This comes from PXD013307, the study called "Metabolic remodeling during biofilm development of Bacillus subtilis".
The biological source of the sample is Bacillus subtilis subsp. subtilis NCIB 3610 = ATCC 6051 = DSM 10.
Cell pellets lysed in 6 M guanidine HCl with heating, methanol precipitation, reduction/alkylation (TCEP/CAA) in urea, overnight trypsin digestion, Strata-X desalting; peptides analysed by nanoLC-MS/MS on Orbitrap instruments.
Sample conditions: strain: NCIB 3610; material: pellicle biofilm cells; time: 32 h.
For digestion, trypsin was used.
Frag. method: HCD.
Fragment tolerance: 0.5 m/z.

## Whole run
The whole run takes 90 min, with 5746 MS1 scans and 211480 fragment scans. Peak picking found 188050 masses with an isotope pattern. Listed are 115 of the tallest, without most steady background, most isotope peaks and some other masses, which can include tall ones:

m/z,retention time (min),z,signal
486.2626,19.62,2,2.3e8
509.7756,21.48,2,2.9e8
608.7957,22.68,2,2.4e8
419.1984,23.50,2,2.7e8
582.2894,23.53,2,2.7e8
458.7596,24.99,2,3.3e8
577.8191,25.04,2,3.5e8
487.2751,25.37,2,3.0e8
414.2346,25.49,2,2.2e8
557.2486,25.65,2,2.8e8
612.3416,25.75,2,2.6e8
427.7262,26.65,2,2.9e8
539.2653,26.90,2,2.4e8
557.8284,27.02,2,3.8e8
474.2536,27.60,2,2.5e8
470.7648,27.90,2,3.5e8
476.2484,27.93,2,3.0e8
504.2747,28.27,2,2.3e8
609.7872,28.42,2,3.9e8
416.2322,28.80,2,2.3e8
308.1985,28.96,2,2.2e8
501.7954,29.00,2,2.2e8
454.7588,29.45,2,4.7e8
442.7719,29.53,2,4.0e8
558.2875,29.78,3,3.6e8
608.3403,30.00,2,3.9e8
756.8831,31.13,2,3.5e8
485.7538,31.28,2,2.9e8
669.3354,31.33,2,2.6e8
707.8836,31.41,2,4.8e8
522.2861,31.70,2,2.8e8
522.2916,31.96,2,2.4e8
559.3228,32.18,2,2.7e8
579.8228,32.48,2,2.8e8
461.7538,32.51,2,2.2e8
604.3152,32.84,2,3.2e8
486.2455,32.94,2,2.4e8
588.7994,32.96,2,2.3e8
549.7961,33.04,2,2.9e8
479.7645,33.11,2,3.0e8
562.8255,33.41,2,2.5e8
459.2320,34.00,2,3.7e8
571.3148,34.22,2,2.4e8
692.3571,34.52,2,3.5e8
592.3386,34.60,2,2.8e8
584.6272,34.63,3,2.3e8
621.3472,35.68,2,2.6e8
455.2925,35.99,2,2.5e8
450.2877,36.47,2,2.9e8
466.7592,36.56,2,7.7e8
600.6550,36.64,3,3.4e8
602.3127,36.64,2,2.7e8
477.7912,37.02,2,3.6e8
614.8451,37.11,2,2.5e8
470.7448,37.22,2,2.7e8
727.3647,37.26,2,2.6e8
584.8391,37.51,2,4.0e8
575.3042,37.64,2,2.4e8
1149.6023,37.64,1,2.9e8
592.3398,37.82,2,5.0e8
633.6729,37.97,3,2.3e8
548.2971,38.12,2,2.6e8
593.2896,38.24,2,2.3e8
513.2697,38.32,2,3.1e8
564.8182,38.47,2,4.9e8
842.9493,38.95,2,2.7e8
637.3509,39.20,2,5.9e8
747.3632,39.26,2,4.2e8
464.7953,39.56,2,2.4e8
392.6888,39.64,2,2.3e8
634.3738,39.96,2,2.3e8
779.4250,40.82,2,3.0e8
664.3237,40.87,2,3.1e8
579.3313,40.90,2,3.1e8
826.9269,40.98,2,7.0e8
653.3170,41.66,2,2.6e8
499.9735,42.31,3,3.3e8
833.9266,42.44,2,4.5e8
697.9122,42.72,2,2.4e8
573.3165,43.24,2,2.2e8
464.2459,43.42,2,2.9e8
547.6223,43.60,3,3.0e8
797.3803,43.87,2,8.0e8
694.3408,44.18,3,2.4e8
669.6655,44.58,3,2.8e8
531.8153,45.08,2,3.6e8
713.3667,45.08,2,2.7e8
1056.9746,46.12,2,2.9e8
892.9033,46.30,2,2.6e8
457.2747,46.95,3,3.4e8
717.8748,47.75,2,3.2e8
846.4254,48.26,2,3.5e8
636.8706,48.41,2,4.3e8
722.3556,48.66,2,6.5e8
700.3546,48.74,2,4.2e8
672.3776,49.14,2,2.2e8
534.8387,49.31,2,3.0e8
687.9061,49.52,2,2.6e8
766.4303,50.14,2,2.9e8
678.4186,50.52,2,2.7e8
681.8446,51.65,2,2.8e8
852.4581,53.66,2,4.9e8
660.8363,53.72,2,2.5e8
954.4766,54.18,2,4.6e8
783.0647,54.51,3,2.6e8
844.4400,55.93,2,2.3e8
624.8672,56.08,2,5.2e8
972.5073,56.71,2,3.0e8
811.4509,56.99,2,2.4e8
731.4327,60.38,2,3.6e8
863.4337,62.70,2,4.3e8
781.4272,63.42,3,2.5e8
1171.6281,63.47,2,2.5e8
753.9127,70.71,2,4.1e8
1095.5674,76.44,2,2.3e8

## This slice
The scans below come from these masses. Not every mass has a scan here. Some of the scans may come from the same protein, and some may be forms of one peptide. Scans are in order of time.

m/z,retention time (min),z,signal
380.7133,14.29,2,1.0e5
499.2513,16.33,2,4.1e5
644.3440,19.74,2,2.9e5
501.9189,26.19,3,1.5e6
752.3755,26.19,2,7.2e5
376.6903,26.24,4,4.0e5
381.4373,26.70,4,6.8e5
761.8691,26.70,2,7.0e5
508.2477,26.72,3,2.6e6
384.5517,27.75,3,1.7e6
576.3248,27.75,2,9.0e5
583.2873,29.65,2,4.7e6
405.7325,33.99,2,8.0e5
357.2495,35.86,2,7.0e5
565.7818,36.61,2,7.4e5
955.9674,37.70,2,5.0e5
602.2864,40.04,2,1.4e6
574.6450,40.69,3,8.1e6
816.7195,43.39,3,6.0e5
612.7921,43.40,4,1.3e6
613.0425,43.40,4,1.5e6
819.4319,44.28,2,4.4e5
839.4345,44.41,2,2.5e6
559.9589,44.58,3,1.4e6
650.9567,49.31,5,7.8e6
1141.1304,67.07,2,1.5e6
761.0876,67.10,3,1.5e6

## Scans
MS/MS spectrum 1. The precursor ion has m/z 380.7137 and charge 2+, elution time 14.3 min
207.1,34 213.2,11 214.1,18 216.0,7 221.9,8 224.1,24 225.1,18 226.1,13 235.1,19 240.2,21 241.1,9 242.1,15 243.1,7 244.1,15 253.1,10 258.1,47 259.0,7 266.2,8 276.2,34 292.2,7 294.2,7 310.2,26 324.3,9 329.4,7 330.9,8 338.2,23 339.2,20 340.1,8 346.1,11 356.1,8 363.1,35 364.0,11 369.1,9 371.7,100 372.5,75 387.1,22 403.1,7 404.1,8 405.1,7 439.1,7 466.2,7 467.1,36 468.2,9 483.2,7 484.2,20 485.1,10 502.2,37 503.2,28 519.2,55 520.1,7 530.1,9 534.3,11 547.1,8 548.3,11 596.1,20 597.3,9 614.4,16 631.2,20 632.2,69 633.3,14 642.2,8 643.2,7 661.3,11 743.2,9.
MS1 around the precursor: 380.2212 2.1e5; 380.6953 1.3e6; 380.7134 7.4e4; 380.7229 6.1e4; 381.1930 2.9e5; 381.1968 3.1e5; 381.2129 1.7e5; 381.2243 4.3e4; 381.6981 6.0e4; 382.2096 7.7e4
Peaks accounted for: 371.7 precursor-H2O^2, 632.2 y6, 519.2 y5, 467.1 b6-H2O, 363.1 y3, 276.2 y2, 224.1 b3-H2O, 214.1 a3, 614.4 b7, 242.1 b3, 633.3 y6 iso1, 364.0 y3 iso1, 346.1 y3-NH3, 468.2 b6-H2O iso1, 403.1 y4-NH3, 520.1 y5 iso1
Putative peptide: GALVGSEK
Match confidence: 75%
Competing matches: anything else - 25%
From: Flagellin (hag, Q93RI2), if the peptide is right

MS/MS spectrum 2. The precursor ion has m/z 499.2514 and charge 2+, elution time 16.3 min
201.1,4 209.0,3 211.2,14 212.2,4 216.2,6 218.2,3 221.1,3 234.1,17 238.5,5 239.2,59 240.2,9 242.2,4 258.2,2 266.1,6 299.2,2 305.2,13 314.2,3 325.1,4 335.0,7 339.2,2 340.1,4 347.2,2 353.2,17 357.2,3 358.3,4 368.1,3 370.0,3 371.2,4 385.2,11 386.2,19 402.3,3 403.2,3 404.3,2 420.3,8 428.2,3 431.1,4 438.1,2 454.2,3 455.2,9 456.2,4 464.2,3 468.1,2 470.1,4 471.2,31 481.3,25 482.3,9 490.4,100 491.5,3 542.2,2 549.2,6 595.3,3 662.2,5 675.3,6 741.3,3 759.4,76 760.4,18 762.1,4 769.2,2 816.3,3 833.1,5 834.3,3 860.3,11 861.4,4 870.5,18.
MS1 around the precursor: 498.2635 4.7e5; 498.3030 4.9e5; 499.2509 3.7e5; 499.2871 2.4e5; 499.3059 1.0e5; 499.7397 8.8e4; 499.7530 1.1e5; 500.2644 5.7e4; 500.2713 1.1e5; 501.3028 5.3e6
Peaks accounted for: 490.4 precursor-H2O^2, 759.4 y7, 239.2 b2, 760.4 y7 iso1, 211.2 a2, 305.2 y3, 860.3 y8, 420.3 y4, 675.3 b6-H2O, 549.2 y5, 662.2 y6, 861.4 y8 iso1, 201.1 y2-NH3, 741.3 y7-H2O, 221.1 b2-H2O, 218.2 y2
Putative peptide: HTPIEDSAK
Match confidence: 99%
From: Gluconokinase (gntK, P12011)

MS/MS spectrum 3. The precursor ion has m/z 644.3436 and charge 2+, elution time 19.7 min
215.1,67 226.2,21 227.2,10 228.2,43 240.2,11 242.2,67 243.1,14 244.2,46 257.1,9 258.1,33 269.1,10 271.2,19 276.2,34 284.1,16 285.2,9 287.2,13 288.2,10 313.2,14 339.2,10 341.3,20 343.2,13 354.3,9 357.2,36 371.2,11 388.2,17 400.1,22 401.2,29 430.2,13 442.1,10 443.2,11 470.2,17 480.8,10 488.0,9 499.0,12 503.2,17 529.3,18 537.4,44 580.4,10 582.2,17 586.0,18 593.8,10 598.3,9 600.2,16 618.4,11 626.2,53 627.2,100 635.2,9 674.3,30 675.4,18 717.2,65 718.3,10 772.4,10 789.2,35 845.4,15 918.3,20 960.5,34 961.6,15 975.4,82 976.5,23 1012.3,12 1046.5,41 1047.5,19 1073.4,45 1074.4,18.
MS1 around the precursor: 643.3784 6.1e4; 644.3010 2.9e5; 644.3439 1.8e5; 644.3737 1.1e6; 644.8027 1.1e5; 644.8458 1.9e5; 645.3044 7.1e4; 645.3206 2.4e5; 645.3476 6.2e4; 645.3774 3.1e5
Peaks accounted for: 215.1 b2, 717.2 y6, 1073.4 y9, 537.4 y9^2, 960.5 y8, 276.2 y2, 1074.4 y9 iso1, 845.4 y7, 961.6 y8 iso1, 443.2 b4, 480.8 y8^2, 718.3 y6 iso1, 593.8 y10^2, 635.2 precursor-H2O^2
Putative peptide: TIIDKPQTDEK
Match confidence: 99%
From: Gluconokinase (gntK, P12011)

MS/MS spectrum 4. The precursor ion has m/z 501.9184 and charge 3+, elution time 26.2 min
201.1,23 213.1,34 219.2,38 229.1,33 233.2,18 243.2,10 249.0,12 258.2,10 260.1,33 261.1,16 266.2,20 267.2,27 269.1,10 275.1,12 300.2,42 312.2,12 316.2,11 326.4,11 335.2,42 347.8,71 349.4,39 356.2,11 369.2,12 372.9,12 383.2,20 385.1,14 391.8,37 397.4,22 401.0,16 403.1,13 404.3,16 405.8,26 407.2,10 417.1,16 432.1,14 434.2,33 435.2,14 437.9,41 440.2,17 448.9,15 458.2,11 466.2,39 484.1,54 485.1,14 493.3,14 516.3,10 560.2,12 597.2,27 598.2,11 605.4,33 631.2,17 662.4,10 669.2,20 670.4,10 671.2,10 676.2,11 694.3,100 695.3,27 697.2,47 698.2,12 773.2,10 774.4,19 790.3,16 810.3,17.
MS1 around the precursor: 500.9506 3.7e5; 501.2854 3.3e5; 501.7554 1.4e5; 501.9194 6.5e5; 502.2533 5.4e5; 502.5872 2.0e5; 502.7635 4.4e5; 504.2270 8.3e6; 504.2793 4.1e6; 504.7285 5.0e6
Peaks accounted for: 694.3 y6, 347.8 y6^2, 697.2 b5, 349.4 b5^2, 434.2 y4, 260.1 y2, 605.4 y10^2, 695.3 y6 iso1, 597.2 y5, 405.8 b6^2, 669.2 a5, 810.3 b6, 404.3 y7^2, 417.1 y4-NH3, 432.1 b3, 698.2 b5 iso1, 560.2 b4, 598.2 y5 iso1
Putative peptide: YMHQHLPYSSLK
Match confidence: 99%
From: Sigma factor SigB regulation protein RsbQ (rsbQ, O07015)

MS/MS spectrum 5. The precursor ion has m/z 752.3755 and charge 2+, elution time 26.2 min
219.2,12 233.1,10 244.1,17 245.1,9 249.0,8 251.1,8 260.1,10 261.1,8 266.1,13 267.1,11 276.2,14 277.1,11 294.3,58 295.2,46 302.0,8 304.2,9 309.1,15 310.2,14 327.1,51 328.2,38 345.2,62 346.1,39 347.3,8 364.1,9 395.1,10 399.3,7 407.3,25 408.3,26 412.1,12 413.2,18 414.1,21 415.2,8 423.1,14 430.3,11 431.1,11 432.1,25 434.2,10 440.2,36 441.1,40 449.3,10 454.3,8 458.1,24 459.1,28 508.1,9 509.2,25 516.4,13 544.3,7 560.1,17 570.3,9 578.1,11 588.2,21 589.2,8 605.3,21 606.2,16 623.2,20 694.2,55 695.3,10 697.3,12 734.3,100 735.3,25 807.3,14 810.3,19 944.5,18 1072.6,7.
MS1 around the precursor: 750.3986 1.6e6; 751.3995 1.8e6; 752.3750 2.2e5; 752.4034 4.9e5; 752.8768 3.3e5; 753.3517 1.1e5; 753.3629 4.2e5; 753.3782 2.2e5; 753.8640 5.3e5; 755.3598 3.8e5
Same neutral mass as scan 4, in a different charge state and at about the same time. Recurring here: scan 4's b3, b4, b5, b6, y2, y4, y6 and y10^2.
Peaks accounted for: 694.2 y6, 432.1 b3, 605.3 y10^2, 414.1 b3-H2O, 810.3 b6, 944.5 y8, 560.1 b4, 807.3 y7, 697.3 b5, 695.3 y6 iso1, 434.2 y4, 260.1 y2, 415.2 b3-H2O iso1, 454.3 b7^2, 1072.6 y9
Putative peptide: YMHQHLPYSSLK
Match confidence: 99%
From: Sigma factor SigB regulation protein RsbQ (rsbQ, O07015)

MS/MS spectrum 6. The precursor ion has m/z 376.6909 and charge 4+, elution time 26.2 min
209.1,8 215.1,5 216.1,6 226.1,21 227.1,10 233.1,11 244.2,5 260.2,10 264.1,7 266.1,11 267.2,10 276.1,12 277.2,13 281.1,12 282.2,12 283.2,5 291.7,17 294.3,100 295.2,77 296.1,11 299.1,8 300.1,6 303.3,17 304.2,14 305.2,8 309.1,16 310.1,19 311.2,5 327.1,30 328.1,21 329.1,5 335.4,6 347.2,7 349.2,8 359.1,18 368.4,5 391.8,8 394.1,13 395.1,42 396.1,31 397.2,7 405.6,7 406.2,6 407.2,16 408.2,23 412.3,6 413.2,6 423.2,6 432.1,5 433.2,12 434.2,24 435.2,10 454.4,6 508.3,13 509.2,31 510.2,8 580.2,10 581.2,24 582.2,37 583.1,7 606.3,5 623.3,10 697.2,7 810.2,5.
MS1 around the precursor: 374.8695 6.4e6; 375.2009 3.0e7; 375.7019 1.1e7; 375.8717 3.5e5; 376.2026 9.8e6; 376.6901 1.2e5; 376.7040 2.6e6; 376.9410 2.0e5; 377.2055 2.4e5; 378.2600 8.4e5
The same neutral mass as scan 4, at another charge and at about the same time. Shared peaks include scan 4's b3, b5, b6, y2 and y4.
Peaks accounted for: 434.2 y4, 277.2 b2-H2O, 623.3 b10^2, 260.2 y2, 299.1 y5^2, 347.2 y3, 697.2 b5, 454.4 b7^2, 432.1 b3, 810.2 b6
Putative peptide: YMHQHLPYSSLK
Match confidence: 99%
From: Sigma factor SigB regulation protein RsbQ (rsbQ, O07015)

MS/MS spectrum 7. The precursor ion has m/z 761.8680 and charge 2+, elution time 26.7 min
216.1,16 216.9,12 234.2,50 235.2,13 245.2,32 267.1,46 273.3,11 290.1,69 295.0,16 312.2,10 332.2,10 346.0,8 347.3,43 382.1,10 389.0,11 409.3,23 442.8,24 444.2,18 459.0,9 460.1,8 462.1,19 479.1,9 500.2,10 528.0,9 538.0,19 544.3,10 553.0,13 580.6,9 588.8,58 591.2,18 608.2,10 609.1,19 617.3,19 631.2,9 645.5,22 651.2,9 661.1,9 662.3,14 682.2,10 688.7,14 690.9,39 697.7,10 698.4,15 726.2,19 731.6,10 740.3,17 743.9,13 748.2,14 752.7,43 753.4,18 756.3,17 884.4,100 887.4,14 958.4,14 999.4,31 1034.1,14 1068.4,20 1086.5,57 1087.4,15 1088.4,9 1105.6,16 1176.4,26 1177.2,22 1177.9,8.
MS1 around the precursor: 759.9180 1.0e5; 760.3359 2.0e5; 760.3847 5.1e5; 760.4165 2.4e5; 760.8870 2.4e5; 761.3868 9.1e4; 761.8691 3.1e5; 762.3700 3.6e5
Peaks accounted for: 884.4 y7, 290.1 b3, 588.8 b10^2, 1086.5 y9, 234.2 y2, 752.7 precursor-H2O^2, 347.3 y3, 690.9 y11^2, 999.4 y8, 1176.4 b10, 442.8 y7^2, 409.3 a4, 1068.4 y9-H2O, 462.1 y4, 617.3 y10^2, 444.2 y4-H2O, 591.2 y5, 216.1 y2-H2O, 1087.4 y9 iso1, 500.2 y8^2
Putative peptide: AAFFSDHREDLSK
Match confidence: 99%
From: Sigma factor SigB regulation protein RsbQ (rsbQ, O07015)

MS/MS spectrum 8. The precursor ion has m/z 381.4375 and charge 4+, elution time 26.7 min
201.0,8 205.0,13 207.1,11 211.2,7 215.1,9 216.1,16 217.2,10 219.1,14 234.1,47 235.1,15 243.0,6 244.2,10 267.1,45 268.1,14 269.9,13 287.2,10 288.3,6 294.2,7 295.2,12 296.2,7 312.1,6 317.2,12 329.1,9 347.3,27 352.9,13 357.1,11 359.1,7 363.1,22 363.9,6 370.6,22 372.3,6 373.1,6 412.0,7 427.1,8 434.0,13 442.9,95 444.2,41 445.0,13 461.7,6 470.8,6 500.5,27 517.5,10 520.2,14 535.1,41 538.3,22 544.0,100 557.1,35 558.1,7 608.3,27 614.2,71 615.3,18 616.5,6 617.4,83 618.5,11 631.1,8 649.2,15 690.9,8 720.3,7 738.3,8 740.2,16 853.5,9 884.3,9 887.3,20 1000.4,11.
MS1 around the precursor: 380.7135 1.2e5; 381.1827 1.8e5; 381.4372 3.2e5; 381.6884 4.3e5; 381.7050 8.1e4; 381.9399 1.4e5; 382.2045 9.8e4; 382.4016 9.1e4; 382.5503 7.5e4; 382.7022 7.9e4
Same neutral mass as scan 7, in a different charge state and at about the same time. Shared peaks include scan 7's y2, y3, y7, y7^2, y8^2, y10^2 and y11^2.
Peaks accounted for: 544.0 y9^2, 442.9 y7^2, 617.4 y10^2, 234.1 y2, 500.5 y8^2, 347.3 y3, 363.1 y9^3, 216.1 y2-H2O, 884.3 y7, 690.9 y11^2, 412.0 y10^3
Putative peptide: AAFFSDHREDLSK
Match confidence: 99%
From: Sigma factor SigB regulation protein RsbQ (rsbQ, O07015)

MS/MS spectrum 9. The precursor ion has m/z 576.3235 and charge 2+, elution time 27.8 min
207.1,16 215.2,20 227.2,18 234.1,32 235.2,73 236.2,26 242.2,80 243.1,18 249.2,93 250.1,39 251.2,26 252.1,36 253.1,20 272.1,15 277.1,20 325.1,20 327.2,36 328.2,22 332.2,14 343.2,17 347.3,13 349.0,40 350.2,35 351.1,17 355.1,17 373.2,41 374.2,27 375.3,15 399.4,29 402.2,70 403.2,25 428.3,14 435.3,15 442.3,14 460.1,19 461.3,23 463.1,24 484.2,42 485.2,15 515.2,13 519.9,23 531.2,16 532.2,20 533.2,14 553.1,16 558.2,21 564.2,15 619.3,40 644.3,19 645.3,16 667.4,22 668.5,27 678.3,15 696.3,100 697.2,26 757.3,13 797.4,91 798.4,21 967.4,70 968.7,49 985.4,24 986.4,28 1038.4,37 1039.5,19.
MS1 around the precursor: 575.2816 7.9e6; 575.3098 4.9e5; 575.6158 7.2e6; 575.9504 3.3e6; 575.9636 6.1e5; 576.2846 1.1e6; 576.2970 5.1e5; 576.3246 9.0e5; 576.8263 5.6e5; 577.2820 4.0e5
Peaks accounted for: 696.3 y6, 797.4 y7, 242.2 b3, 967.4 y9, 484.2 y4, 349.0 y6^2, 1038.4 y10, 234.1 y2, 399.4 y7^2, 668.5 b7, 697.2 y6 iso1, 519.9 y10^2, 798.4 y7 iso1, 1039.5 y10 iso1, 355.1 b4, 553.1 b6, 678.3 y6-H2O, 485.2 y4 iso1, 347.3 y3
Putative peptide: IAGITPDHLSK
Match confidence: 99%
From: Gluconokinase (gntK, P12011)

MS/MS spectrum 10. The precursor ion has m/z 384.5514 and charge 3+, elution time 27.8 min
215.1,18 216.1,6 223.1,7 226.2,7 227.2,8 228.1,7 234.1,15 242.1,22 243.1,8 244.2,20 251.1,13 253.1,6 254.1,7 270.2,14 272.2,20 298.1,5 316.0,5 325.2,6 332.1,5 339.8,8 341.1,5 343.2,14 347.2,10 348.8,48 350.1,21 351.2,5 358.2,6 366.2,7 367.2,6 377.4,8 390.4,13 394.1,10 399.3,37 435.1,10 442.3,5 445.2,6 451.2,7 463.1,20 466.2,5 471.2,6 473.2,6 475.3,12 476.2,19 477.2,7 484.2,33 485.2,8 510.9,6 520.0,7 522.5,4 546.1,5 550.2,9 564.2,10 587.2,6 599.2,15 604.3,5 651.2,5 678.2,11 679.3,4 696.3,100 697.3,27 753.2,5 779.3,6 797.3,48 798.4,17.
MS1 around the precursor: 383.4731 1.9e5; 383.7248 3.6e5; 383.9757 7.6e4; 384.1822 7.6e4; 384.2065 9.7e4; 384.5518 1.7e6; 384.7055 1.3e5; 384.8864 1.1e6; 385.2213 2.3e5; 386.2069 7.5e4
Same neutral mass as scan 9, in a different charge state and at about the same time. The peaks in common include scan 9's b3, y2, y3, y4, y6, y6^2, y7 and y7^2.
Peaks accounted for: 696.3 y6, 348.8 y6^2, 797.3 y7, 399.3 y7^2, 484.2 y4, 697.3 y6 iso1, 242.1 b3, 798.4 y7 iso1, 234.1 y2, 599.2 y5, 475.3 y9-H2O^2, 347.2 y3, 394.1 b8-H2O^2, 485.2 y4 iso1, 466.2 y4-H2O
Putative peptide: IAGITPDHLSK
Match confidence: 99%
From: Gluconokinase (gntK, P12011)

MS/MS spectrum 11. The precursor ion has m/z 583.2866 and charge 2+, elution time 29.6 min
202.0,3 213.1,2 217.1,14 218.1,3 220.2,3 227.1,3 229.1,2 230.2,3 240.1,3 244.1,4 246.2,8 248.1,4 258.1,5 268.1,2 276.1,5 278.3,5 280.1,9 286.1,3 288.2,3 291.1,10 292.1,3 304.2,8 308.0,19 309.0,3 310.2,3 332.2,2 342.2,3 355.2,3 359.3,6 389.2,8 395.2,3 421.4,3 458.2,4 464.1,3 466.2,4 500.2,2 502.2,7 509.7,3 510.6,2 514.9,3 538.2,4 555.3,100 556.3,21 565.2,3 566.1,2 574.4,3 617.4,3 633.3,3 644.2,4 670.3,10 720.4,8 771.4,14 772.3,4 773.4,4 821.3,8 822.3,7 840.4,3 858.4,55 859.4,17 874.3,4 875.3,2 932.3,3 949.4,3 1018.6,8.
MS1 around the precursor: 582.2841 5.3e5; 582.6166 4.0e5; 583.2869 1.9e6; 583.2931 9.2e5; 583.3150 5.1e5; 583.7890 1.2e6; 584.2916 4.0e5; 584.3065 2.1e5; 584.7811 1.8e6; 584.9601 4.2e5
Peaks accounted for: 555.3 y5, 858.4 y8, 556.3 y5 iso1, 308.0 b2, 859.4 y8 iso1, 771.4 y7, 670.3 y6, 280.1 a2, 246.2 y2, 359.3 y3, 458.2 y4, 772.3 y7 iso1, 395.2 b3, 840.4 y8-H2O, 342.2 y3-NH3, 229.1 y2-NH3
Putative peptide: FC[+57.0215]STDPVIAR
Match confidence: 99%
From: Sigma factor SigB regulation protein RsbQ (rsbQ, O07015)

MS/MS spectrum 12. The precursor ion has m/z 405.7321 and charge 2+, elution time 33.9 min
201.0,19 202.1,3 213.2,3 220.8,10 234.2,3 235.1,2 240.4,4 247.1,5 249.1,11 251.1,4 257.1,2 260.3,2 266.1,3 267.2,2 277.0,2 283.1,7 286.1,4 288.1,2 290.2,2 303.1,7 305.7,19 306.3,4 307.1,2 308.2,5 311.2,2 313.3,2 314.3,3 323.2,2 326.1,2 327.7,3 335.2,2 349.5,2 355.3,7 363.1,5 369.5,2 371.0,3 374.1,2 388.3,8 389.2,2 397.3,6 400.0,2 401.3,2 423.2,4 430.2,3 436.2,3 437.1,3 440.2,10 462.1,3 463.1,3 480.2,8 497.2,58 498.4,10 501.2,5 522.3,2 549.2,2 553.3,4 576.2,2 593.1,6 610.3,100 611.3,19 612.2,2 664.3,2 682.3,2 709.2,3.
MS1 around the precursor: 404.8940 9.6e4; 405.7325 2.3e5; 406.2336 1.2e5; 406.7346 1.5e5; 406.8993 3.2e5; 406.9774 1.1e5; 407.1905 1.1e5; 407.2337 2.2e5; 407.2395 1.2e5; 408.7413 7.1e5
Peaks accounted for: no assignments
Putative peptide: unidentified

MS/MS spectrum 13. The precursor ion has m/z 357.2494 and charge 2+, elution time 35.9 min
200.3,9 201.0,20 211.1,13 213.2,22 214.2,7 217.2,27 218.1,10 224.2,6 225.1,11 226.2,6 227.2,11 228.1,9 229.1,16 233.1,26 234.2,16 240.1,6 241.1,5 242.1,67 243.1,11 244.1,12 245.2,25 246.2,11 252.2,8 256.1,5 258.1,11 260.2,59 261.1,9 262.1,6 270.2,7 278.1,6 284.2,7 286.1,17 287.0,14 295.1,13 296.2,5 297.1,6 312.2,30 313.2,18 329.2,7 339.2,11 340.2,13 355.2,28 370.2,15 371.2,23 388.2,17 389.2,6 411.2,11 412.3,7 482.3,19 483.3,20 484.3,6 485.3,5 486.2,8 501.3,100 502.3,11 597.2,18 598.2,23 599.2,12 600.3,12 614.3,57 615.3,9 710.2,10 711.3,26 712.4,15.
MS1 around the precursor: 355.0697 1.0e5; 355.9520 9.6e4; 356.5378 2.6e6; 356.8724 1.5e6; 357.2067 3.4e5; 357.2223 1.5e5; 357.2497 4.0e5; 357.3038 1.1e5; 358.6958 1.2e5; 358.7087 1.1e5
Peaks accounted for: no assignments
Putative peptide: no peptide assigned

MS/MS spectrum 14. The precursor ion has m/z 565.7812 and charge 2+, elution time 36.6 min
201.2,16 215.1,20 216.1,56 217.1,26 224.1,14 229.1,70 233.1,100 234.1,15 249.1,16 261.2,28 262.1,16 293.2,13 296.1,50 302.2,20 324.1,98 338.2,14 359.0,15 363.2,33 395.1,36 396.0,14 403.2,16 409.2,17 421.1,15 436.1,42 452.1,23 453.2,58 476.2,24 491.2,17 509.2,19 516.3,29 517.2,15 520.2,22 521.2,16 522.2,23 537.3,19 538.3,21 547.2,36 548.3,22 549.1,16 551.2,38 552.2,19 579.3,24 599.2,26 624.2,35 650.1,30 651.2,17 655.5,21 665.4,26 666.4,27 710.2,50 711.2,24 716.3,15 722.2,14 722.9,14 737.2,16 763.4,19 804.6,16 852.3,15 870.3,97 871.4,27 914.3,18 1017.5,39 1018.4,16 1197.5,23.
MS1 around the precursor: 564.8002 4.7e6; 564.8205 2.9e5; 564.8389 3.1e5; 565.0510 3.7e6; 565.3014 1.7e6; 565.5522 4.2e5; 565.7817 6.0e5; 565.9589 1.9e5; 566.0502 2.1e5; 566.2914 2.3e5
Peaks accounted for: 233.1 a2, 870.3 y7, 710.2 y6, 436.1 y7^2, 1017.5 y8, 547.2 y5, 363.2 y3, 261.2 b2, 871.4 y7 iso1, 711.2 y6 iso1, 476.2 y4, 509.2 y8^2, 1018.4 y8 iso1, 403.2 b3-H2O, 421.1 b3
Putative peptide: IFC[+57.0215]YALTDK
Match confidence: 99%
From: Gluconokinase (gntK, P12011)

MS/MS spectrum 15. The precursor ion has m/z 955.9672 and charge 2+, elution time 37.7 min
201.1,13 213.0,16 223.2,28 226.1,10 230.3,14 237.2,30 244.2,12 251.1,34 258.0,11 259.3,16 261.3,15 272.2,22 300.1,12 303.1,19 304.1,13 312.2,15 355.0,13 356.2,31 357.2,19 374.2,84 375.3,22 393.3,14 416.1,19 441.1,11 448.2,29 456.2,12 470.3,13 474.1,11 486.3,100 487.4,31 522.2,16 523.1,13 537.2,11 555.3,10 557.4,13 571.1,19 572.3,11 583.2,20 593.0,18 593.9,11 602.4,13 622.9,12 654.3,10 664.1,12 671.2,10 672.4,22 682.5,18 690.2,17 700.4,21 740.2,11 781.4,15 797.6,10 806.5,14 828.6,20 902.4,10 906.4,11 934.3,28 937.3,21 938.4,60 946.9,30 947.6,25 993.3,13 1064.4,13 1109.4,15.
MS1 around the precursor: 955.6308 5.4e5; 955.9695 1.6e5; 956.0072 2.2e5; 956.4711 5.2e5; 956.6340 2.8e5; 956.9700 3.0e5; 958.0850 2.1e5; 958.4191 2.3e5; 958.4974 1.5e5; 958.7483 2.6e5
Peaks accounted for: 946.9 precursor-H2O^2, 448.2 y4, 272.2 a2, 672.4 a5 or y6-H2O, 700.4 b5, 571.1 b4, 690.2 y6, 806.5 y14^2, 1064.4 y10, 993.3 y9, 456.2 b3, 300.1 b2, 906.4 y8
Putative peptide: WIRDEFASSEIETATR
Match confidence: 99%
From: Gluconokinase (gntK, P12011)

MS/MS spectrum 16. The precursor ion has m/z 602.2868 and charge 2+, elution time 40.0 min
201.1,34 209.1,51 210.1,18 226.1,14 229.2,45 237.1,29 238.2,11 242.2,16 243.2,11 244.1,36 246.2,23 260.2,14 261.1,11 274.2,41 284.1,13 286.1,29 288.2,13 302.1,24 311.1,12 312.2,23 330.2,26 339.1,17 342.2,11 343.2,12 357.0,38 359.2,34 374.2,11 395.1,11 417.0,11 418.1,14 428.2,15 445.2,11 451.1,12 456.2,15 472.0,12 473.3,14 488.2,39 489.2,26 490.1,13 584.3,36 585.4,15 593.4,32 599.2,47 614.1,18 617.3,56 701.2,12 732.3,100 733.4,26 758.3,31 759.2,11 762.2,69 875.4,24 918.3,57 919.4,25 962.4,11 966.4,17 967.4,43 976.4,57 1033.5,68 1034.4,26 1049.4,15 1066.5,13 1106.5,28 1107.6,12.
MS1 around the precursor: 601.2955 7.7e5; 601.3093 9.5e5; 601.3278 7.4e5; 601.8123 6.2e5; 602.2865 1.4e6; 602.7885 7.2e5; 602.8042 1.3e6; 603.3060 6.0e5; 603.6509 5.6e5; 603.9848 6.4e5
Peaks accounted for: 732.3 y6, 1033.5 y8, 918.3 y7, 617.3 y5, 488.2 y4, 359.2 y3, 593.4 precursor-H2O^2, 286.1 b3, 1034.4 y8 iso1, 733.4 y6 iso1, 919.4 y7 iso1, 288.2 y2, 342.2 y3-NH3
Putative peptide: GLDWDEEALR
Match confidence: 99%
From: Gluconokinase (gntK, P12011)

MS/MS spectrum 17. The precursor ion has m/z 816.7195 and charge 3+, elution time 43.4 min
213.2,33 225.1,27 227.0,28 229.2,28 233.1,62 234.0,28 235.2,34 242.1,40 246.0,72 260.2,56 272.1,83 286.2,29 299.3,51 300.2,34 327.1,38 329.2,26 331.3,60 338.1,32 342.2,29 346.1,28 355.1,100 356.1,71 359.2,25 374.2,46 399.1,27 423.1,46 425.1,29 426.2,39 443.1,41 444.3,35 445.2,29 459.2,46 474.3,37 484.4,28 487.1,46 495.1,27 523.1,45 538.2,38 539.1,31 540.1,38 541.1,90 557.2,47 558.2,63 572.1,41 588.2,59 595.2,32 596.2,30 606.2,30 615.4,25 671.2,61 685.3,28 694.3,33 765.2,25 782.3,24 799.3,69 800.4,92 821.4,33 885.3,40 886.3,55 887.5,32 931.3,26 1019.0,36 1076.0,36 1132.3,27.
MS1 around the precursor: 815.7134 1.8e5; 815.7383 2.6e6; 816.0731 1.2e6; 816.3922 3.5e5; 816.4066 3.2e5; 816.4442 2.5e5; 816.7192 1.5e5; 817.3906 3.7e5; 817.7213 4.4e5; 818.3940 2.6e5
Peaks accounted for: 355.1 b3, 260.2 y2, 423.1 y3, 327.1 a3, 538.2 y4, 821.4 y7 or y14^2, 595.2 y5, 227.0 b4^2
Putative peptide: GHC[+57.0215]PHMSHPDETIQLIGDYLK
Match confidence: 90%
From: Sigma factor SigB regulation protein RsbQ (rsbQ, O07015)

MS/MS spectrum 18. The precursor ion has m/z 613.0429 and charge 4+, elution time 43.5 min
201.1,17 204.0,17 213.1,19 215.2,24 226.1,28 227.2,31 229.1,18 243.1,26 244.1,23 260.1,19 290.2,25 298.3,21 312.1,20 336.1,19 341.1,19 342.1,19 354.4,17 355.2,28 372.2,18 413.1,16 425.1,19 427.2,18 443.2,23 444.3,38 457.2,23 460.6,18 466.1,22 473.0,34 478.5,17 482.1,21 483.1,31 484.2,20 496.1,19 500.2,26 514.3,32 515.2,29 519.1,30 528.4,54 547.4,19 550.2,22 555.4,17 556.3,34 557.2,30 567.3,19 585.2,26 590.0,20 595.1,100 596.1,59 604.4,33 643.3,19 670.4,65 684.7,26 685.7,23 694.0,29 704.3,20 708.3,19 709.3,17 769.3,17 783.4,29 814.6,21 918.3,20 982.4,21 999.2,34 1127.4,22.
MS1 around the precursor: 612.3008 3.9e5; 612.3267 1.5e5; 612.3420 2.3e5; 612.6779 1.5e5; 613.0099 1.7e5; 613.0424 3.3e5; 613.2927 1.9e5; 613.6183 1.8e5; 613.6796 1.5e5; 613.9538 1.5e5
Peaks accounted for: 595.1 y5, 473.0 b8^2, 999.2 y17^2, 694.0 b12^2, 355.2 b3, 814.6 b14^2, 298.3 y5^2, 704.3 y12^2, 708.3 y6, 260.1 y2, 643.3 b11^2
Putative peptide: GHC[+57.0215]PHMSHPDETIQLIGDYLK as its M+1 isotope
Match confidence: 99%
From: Sigma factor SigB regulation protein RsbQ (rsbQ, O07015)

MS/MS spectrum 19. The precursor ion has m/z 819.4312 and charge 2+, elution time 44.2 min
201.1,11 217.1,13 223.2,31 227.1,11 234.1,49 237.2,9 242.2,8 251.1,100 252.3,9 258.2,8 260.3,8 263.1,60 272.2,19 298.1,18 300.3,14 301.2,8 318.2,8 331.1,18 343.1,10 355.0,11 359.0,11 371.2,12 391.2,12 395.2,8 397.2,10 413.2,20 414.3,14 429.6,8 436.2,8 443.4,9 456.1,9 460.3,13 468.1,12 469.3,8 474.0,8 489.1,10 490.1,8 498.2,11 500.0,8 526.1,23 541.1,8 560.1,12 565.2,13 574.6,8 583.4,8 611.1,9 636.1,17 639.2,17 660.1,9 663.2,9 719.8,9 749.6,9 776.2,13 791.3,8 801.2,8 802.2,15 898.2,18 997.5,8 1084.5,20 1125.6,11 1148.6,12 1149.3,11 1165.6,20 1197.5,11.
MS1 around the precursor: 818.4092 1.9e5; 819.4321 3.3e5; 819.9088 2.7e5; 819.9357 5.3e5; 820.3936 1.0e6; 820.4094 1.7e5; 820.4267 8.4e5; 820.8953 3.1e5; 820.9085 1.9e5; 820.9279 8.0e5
Peaks accounted for: 526.1 b5, 272.2 a3, 300.3 b3, 359.0 y3, 498.2 a5, 443.4 y8^2, 500.0 y9^2, 242.2 y2-H2O, 260.3 y2
Putative peptide: GNQEPNLKPGDEVLK
Match confidence: 65%
Competing matches: anything else - 35%
From: DNA gyrase/topoisomerase IV subunit A (zpaB, S5DQ04), if the peptide is right

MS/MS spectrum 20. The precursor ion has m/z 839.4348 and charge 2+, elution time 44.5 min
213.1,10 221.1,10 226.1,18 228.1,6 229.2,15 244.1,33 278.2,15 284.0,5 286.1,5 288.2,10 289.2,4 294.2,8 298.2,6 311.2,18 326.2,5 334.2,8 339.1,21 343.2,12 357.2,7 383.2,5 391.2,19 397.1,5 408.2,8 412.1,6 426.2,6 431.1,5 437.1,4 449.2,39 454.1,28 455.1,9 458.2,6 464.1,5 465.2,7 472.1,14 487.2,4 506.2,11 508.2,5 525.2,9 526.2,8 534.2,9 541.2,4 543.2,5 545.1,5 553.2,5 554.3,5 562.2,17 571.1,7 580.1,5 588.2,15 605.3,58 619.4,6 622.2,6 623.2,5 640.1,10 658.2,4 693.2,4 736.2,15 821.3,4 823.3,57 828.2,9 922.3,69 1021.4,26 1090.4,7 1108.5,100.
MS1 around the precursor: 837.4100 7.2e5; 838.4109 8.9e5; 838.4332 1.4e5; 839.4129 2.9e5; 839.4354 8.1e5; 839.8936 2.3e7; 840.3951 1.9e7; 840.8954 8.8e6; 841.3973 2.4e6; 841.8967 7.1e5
Peaks accounted for: 588.2 b5, 288.2 y2, 213.1 b2, 828.2 y8, 1090.4 y10, 298.2 a3, 326.2 b3
Putative peptide: VILFDYVGSGHSDLR
Match confidence: 70%
Competing matches: anything else - 30%
From: Sigma factor SigB regulation protein RsbQ (rsbQ, O07015), if the peptide is right

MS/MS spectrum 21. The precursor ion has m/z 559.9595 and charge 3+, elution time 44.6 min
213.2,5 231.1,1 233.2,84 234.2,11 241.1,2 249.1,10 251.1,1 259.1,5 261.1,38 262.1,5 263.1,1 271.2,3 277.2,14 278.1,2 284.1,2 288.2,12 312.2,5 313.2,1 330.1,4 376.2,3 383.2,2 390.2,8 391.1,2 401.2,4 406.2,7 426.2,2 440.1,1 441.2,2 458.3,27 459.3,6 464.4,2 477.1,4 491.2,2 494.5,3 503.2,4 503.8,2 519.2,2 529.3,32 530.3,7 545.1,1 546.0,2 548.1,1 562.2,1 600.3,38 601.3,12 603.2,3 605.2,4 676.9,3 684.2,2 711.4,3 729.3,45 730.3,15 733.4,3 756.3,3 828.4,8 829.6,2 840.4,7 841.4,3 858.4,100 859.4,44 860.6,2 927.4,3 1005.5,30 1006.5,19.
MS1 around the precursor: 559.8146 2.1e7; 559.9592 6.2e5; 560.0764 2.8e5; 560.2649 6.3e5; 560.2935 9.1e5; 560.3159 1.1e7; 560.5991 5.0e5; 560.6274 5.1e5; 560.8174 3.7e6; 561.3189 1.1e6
Peaks accounted for: 277.2 y8^3, 288.2 y2, 828.4 y8, 213.2 b2, 927.4 y9, 676.9 y12^2, 603.2 y11^2, 546.0 y10^2
Putative peptide: VILFDYVGSGHSDLR
Match confidence: 90%
From: Sigma factor SigB regulation protein RsbQ (rsbQ, O07015)

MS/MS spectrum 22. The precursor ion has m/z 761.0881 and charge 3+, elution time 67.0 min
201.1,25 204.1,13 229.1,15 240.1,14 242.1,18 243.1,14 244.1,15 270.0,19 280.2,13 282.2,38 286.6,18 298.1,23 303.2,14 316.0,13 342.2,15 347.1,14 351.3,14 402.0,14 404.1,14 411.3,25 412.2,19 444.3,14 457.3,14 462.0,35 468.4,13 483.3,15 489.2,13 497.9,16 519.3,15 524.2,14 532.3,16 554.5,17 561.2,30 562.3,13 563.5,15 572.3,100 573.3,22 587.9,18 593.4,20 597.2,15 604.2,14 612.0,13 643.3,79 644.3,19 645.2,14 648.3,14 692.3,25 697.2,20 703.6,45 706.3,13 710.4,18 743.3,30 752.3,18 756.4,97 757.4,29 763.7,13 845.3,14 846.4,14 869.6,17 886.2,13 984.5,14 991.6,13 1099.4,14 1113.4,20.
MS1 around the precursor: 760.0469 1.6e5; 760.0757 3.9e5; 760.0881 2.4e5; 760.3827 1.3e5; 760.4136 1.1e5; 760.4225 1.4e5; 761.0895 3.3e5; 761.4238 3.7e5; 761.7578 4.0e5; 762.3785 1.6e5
Peaks accounted for: 572.3 y6, 756.4 y8, 643.3 y7, 282.2 b3-H2O, 757.4 y8 iso1, 201.1 b2, 573.3 y6 iso1, 644.3 y7 iso1, 286.6 y6^2, 710.4 b7, 869.6 y9, 597.2 b6, 303.2 y3, 984.5 y10, 404.1 y4, 204.1 y2, 991.6 y19^2
Putative peptide: VTVPSLILQC[+57.0215]ADDIIAPATVGK
Match confidence: 99%
From: Sigma factor SigB regulation protein RsbQ (rsbQ, O07015)

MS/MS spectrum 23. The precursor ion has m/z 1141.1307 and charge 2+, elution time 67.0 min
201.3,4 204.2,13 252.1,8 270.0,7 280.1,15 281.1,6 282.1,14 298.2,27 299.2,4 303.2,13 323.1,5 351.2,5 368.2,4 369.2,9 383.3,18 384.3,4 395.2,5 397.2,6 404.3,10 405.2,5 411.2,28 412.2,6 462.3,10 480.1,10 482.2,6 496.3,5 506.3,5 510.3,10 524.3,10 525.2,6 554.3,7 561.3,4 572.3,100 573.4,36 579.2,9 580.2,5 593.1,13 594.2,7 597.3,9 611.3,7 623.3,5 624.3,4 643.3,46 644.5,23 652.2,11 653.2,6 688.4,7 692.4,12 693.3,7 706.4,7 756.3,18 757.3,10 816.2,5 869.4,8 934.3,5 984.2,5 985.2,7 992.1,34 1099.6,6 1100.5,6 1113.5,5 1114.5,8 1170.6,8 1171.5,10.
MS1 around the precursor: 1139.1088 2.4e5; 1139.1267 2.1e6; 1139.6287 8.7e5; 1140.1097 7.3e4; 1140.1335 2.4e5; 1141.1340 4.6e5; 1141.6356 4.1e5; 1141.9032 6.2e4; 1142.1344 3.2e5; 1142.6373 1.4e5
Same neutral mass as scan 22, in a different charge state and at about the same time. The peaks in common include scan 22's b6, y2, y3, y4, y6, y7 and y9.
Peaks accounted for: 572.3 y6, 643.3 y7, 573.4 y6 iso1, 644.5 y7 iso1, 282.1 b3-H2O, 204.2 y2, 303.2 y3, 692.4 b7-H2O, 404.3 y4, 579.2 b6-H2O, 369.2 a4, 597.3 b6, 869.4 y9, 1170.6 y12, 554.3 y6-H2O, 693.3 b7-H2O iso1, 1099.6 y11, 397.2 b4, 1100.5 y11 iso1
Putative peptide: VTVPSLILQC[+57.0215]ADDIIAPATVGK
Match confidence: 98%
From: Sigma factor SigB regulation protein RsbQ (rsbQ, O07015)

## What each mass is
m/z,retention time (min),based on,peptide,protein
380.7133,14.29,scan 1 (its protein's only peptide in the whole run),GALVGSEK (uncertain),"hag, if the peptide is right (rests on one peptide)"
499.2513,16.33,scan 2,HTPIEDSAK,gntK
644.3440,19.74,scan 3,TIIDKPQTDEK,gntK
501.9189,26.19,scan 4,YMHQHLPYSSLK,rsbQ
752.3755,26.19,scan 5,YMHQHLPYSSLK,rsbQ
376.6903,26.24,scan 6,YMHQHLPYSSLK,rsbQ
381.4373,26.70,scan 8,AAFFSDHREDLSK,rsbQ
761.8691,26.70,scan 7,AAFFSDHREDLSK,rsbQ
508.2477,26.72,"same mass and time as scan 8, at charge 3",AAFFSDHREDLSK,rsbQ
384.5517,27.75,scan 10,IAGITPDHLSK,gntK
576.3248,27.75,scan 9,IAGITPDHLSK,gntK
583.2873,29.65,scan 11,FC[+57.0215]STDPVIAR,rsbQ
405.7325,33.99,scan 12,not assigned,-
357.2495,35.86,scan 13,not assigned,-
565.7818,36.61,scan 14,IFC[+57.0215]YALTDK,gntK
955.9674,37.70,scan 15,WIRDEFASSEIETATR,gntK
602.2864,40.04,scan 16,GLDWDEEALR,gntK
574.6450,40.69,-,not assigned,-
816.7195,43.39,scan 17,GHC[+57.0215]PHMSHPDETIQLIGDYLK,rsbQ
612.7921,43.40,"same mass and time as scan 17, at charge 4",GHC[+57.0215]PHMSHPDETIQLIGDYLK,rsbQ
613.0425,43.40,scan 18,GHC[+57.0215]PHMSHPDETIQLIGDYLK as its M+1 isotope,rsbQ
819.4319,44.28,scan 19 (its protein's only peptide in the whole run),GNQEPNLKPGDEVLK (uncertain),"zpaB, if the peptide is right (rests on one peptide)"
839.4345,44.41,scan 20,VILFDYVGSGHSDLR (uncertain),"rsbQ, if the peptide is right"
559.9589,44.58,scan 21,VILFDYVGSGHSDLR,rsbQ
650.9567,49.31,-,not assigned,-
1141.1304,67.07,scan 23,VTVPSLILQC[+57.0215]ADDIIAPATVGK,rsbQ
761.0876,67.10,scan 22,VTVPSLILQC[+57.0215]ADDIIAPATVGK,rsbQ

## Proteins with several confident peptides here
- Scans 2, 3, 9, 10, 14, 15 and 16: 6 peptides of Gluconokinase (gntK, P12011). These scans cover residues 186-206, 267-277, 280-288, 305-320 and 471-479 of its 513 residues.
- Scans 4, 5, 6, 7, 8, 11, 17, 18, 21, 22 and 23: 6 peptides of Sigma factor SigB regulation protein RsbQ (rsbQ, O07015). These scans cover residues 47-61, 180-189, 194-240 and 246-266 of its 269 residues. Scan 20 may belong here too.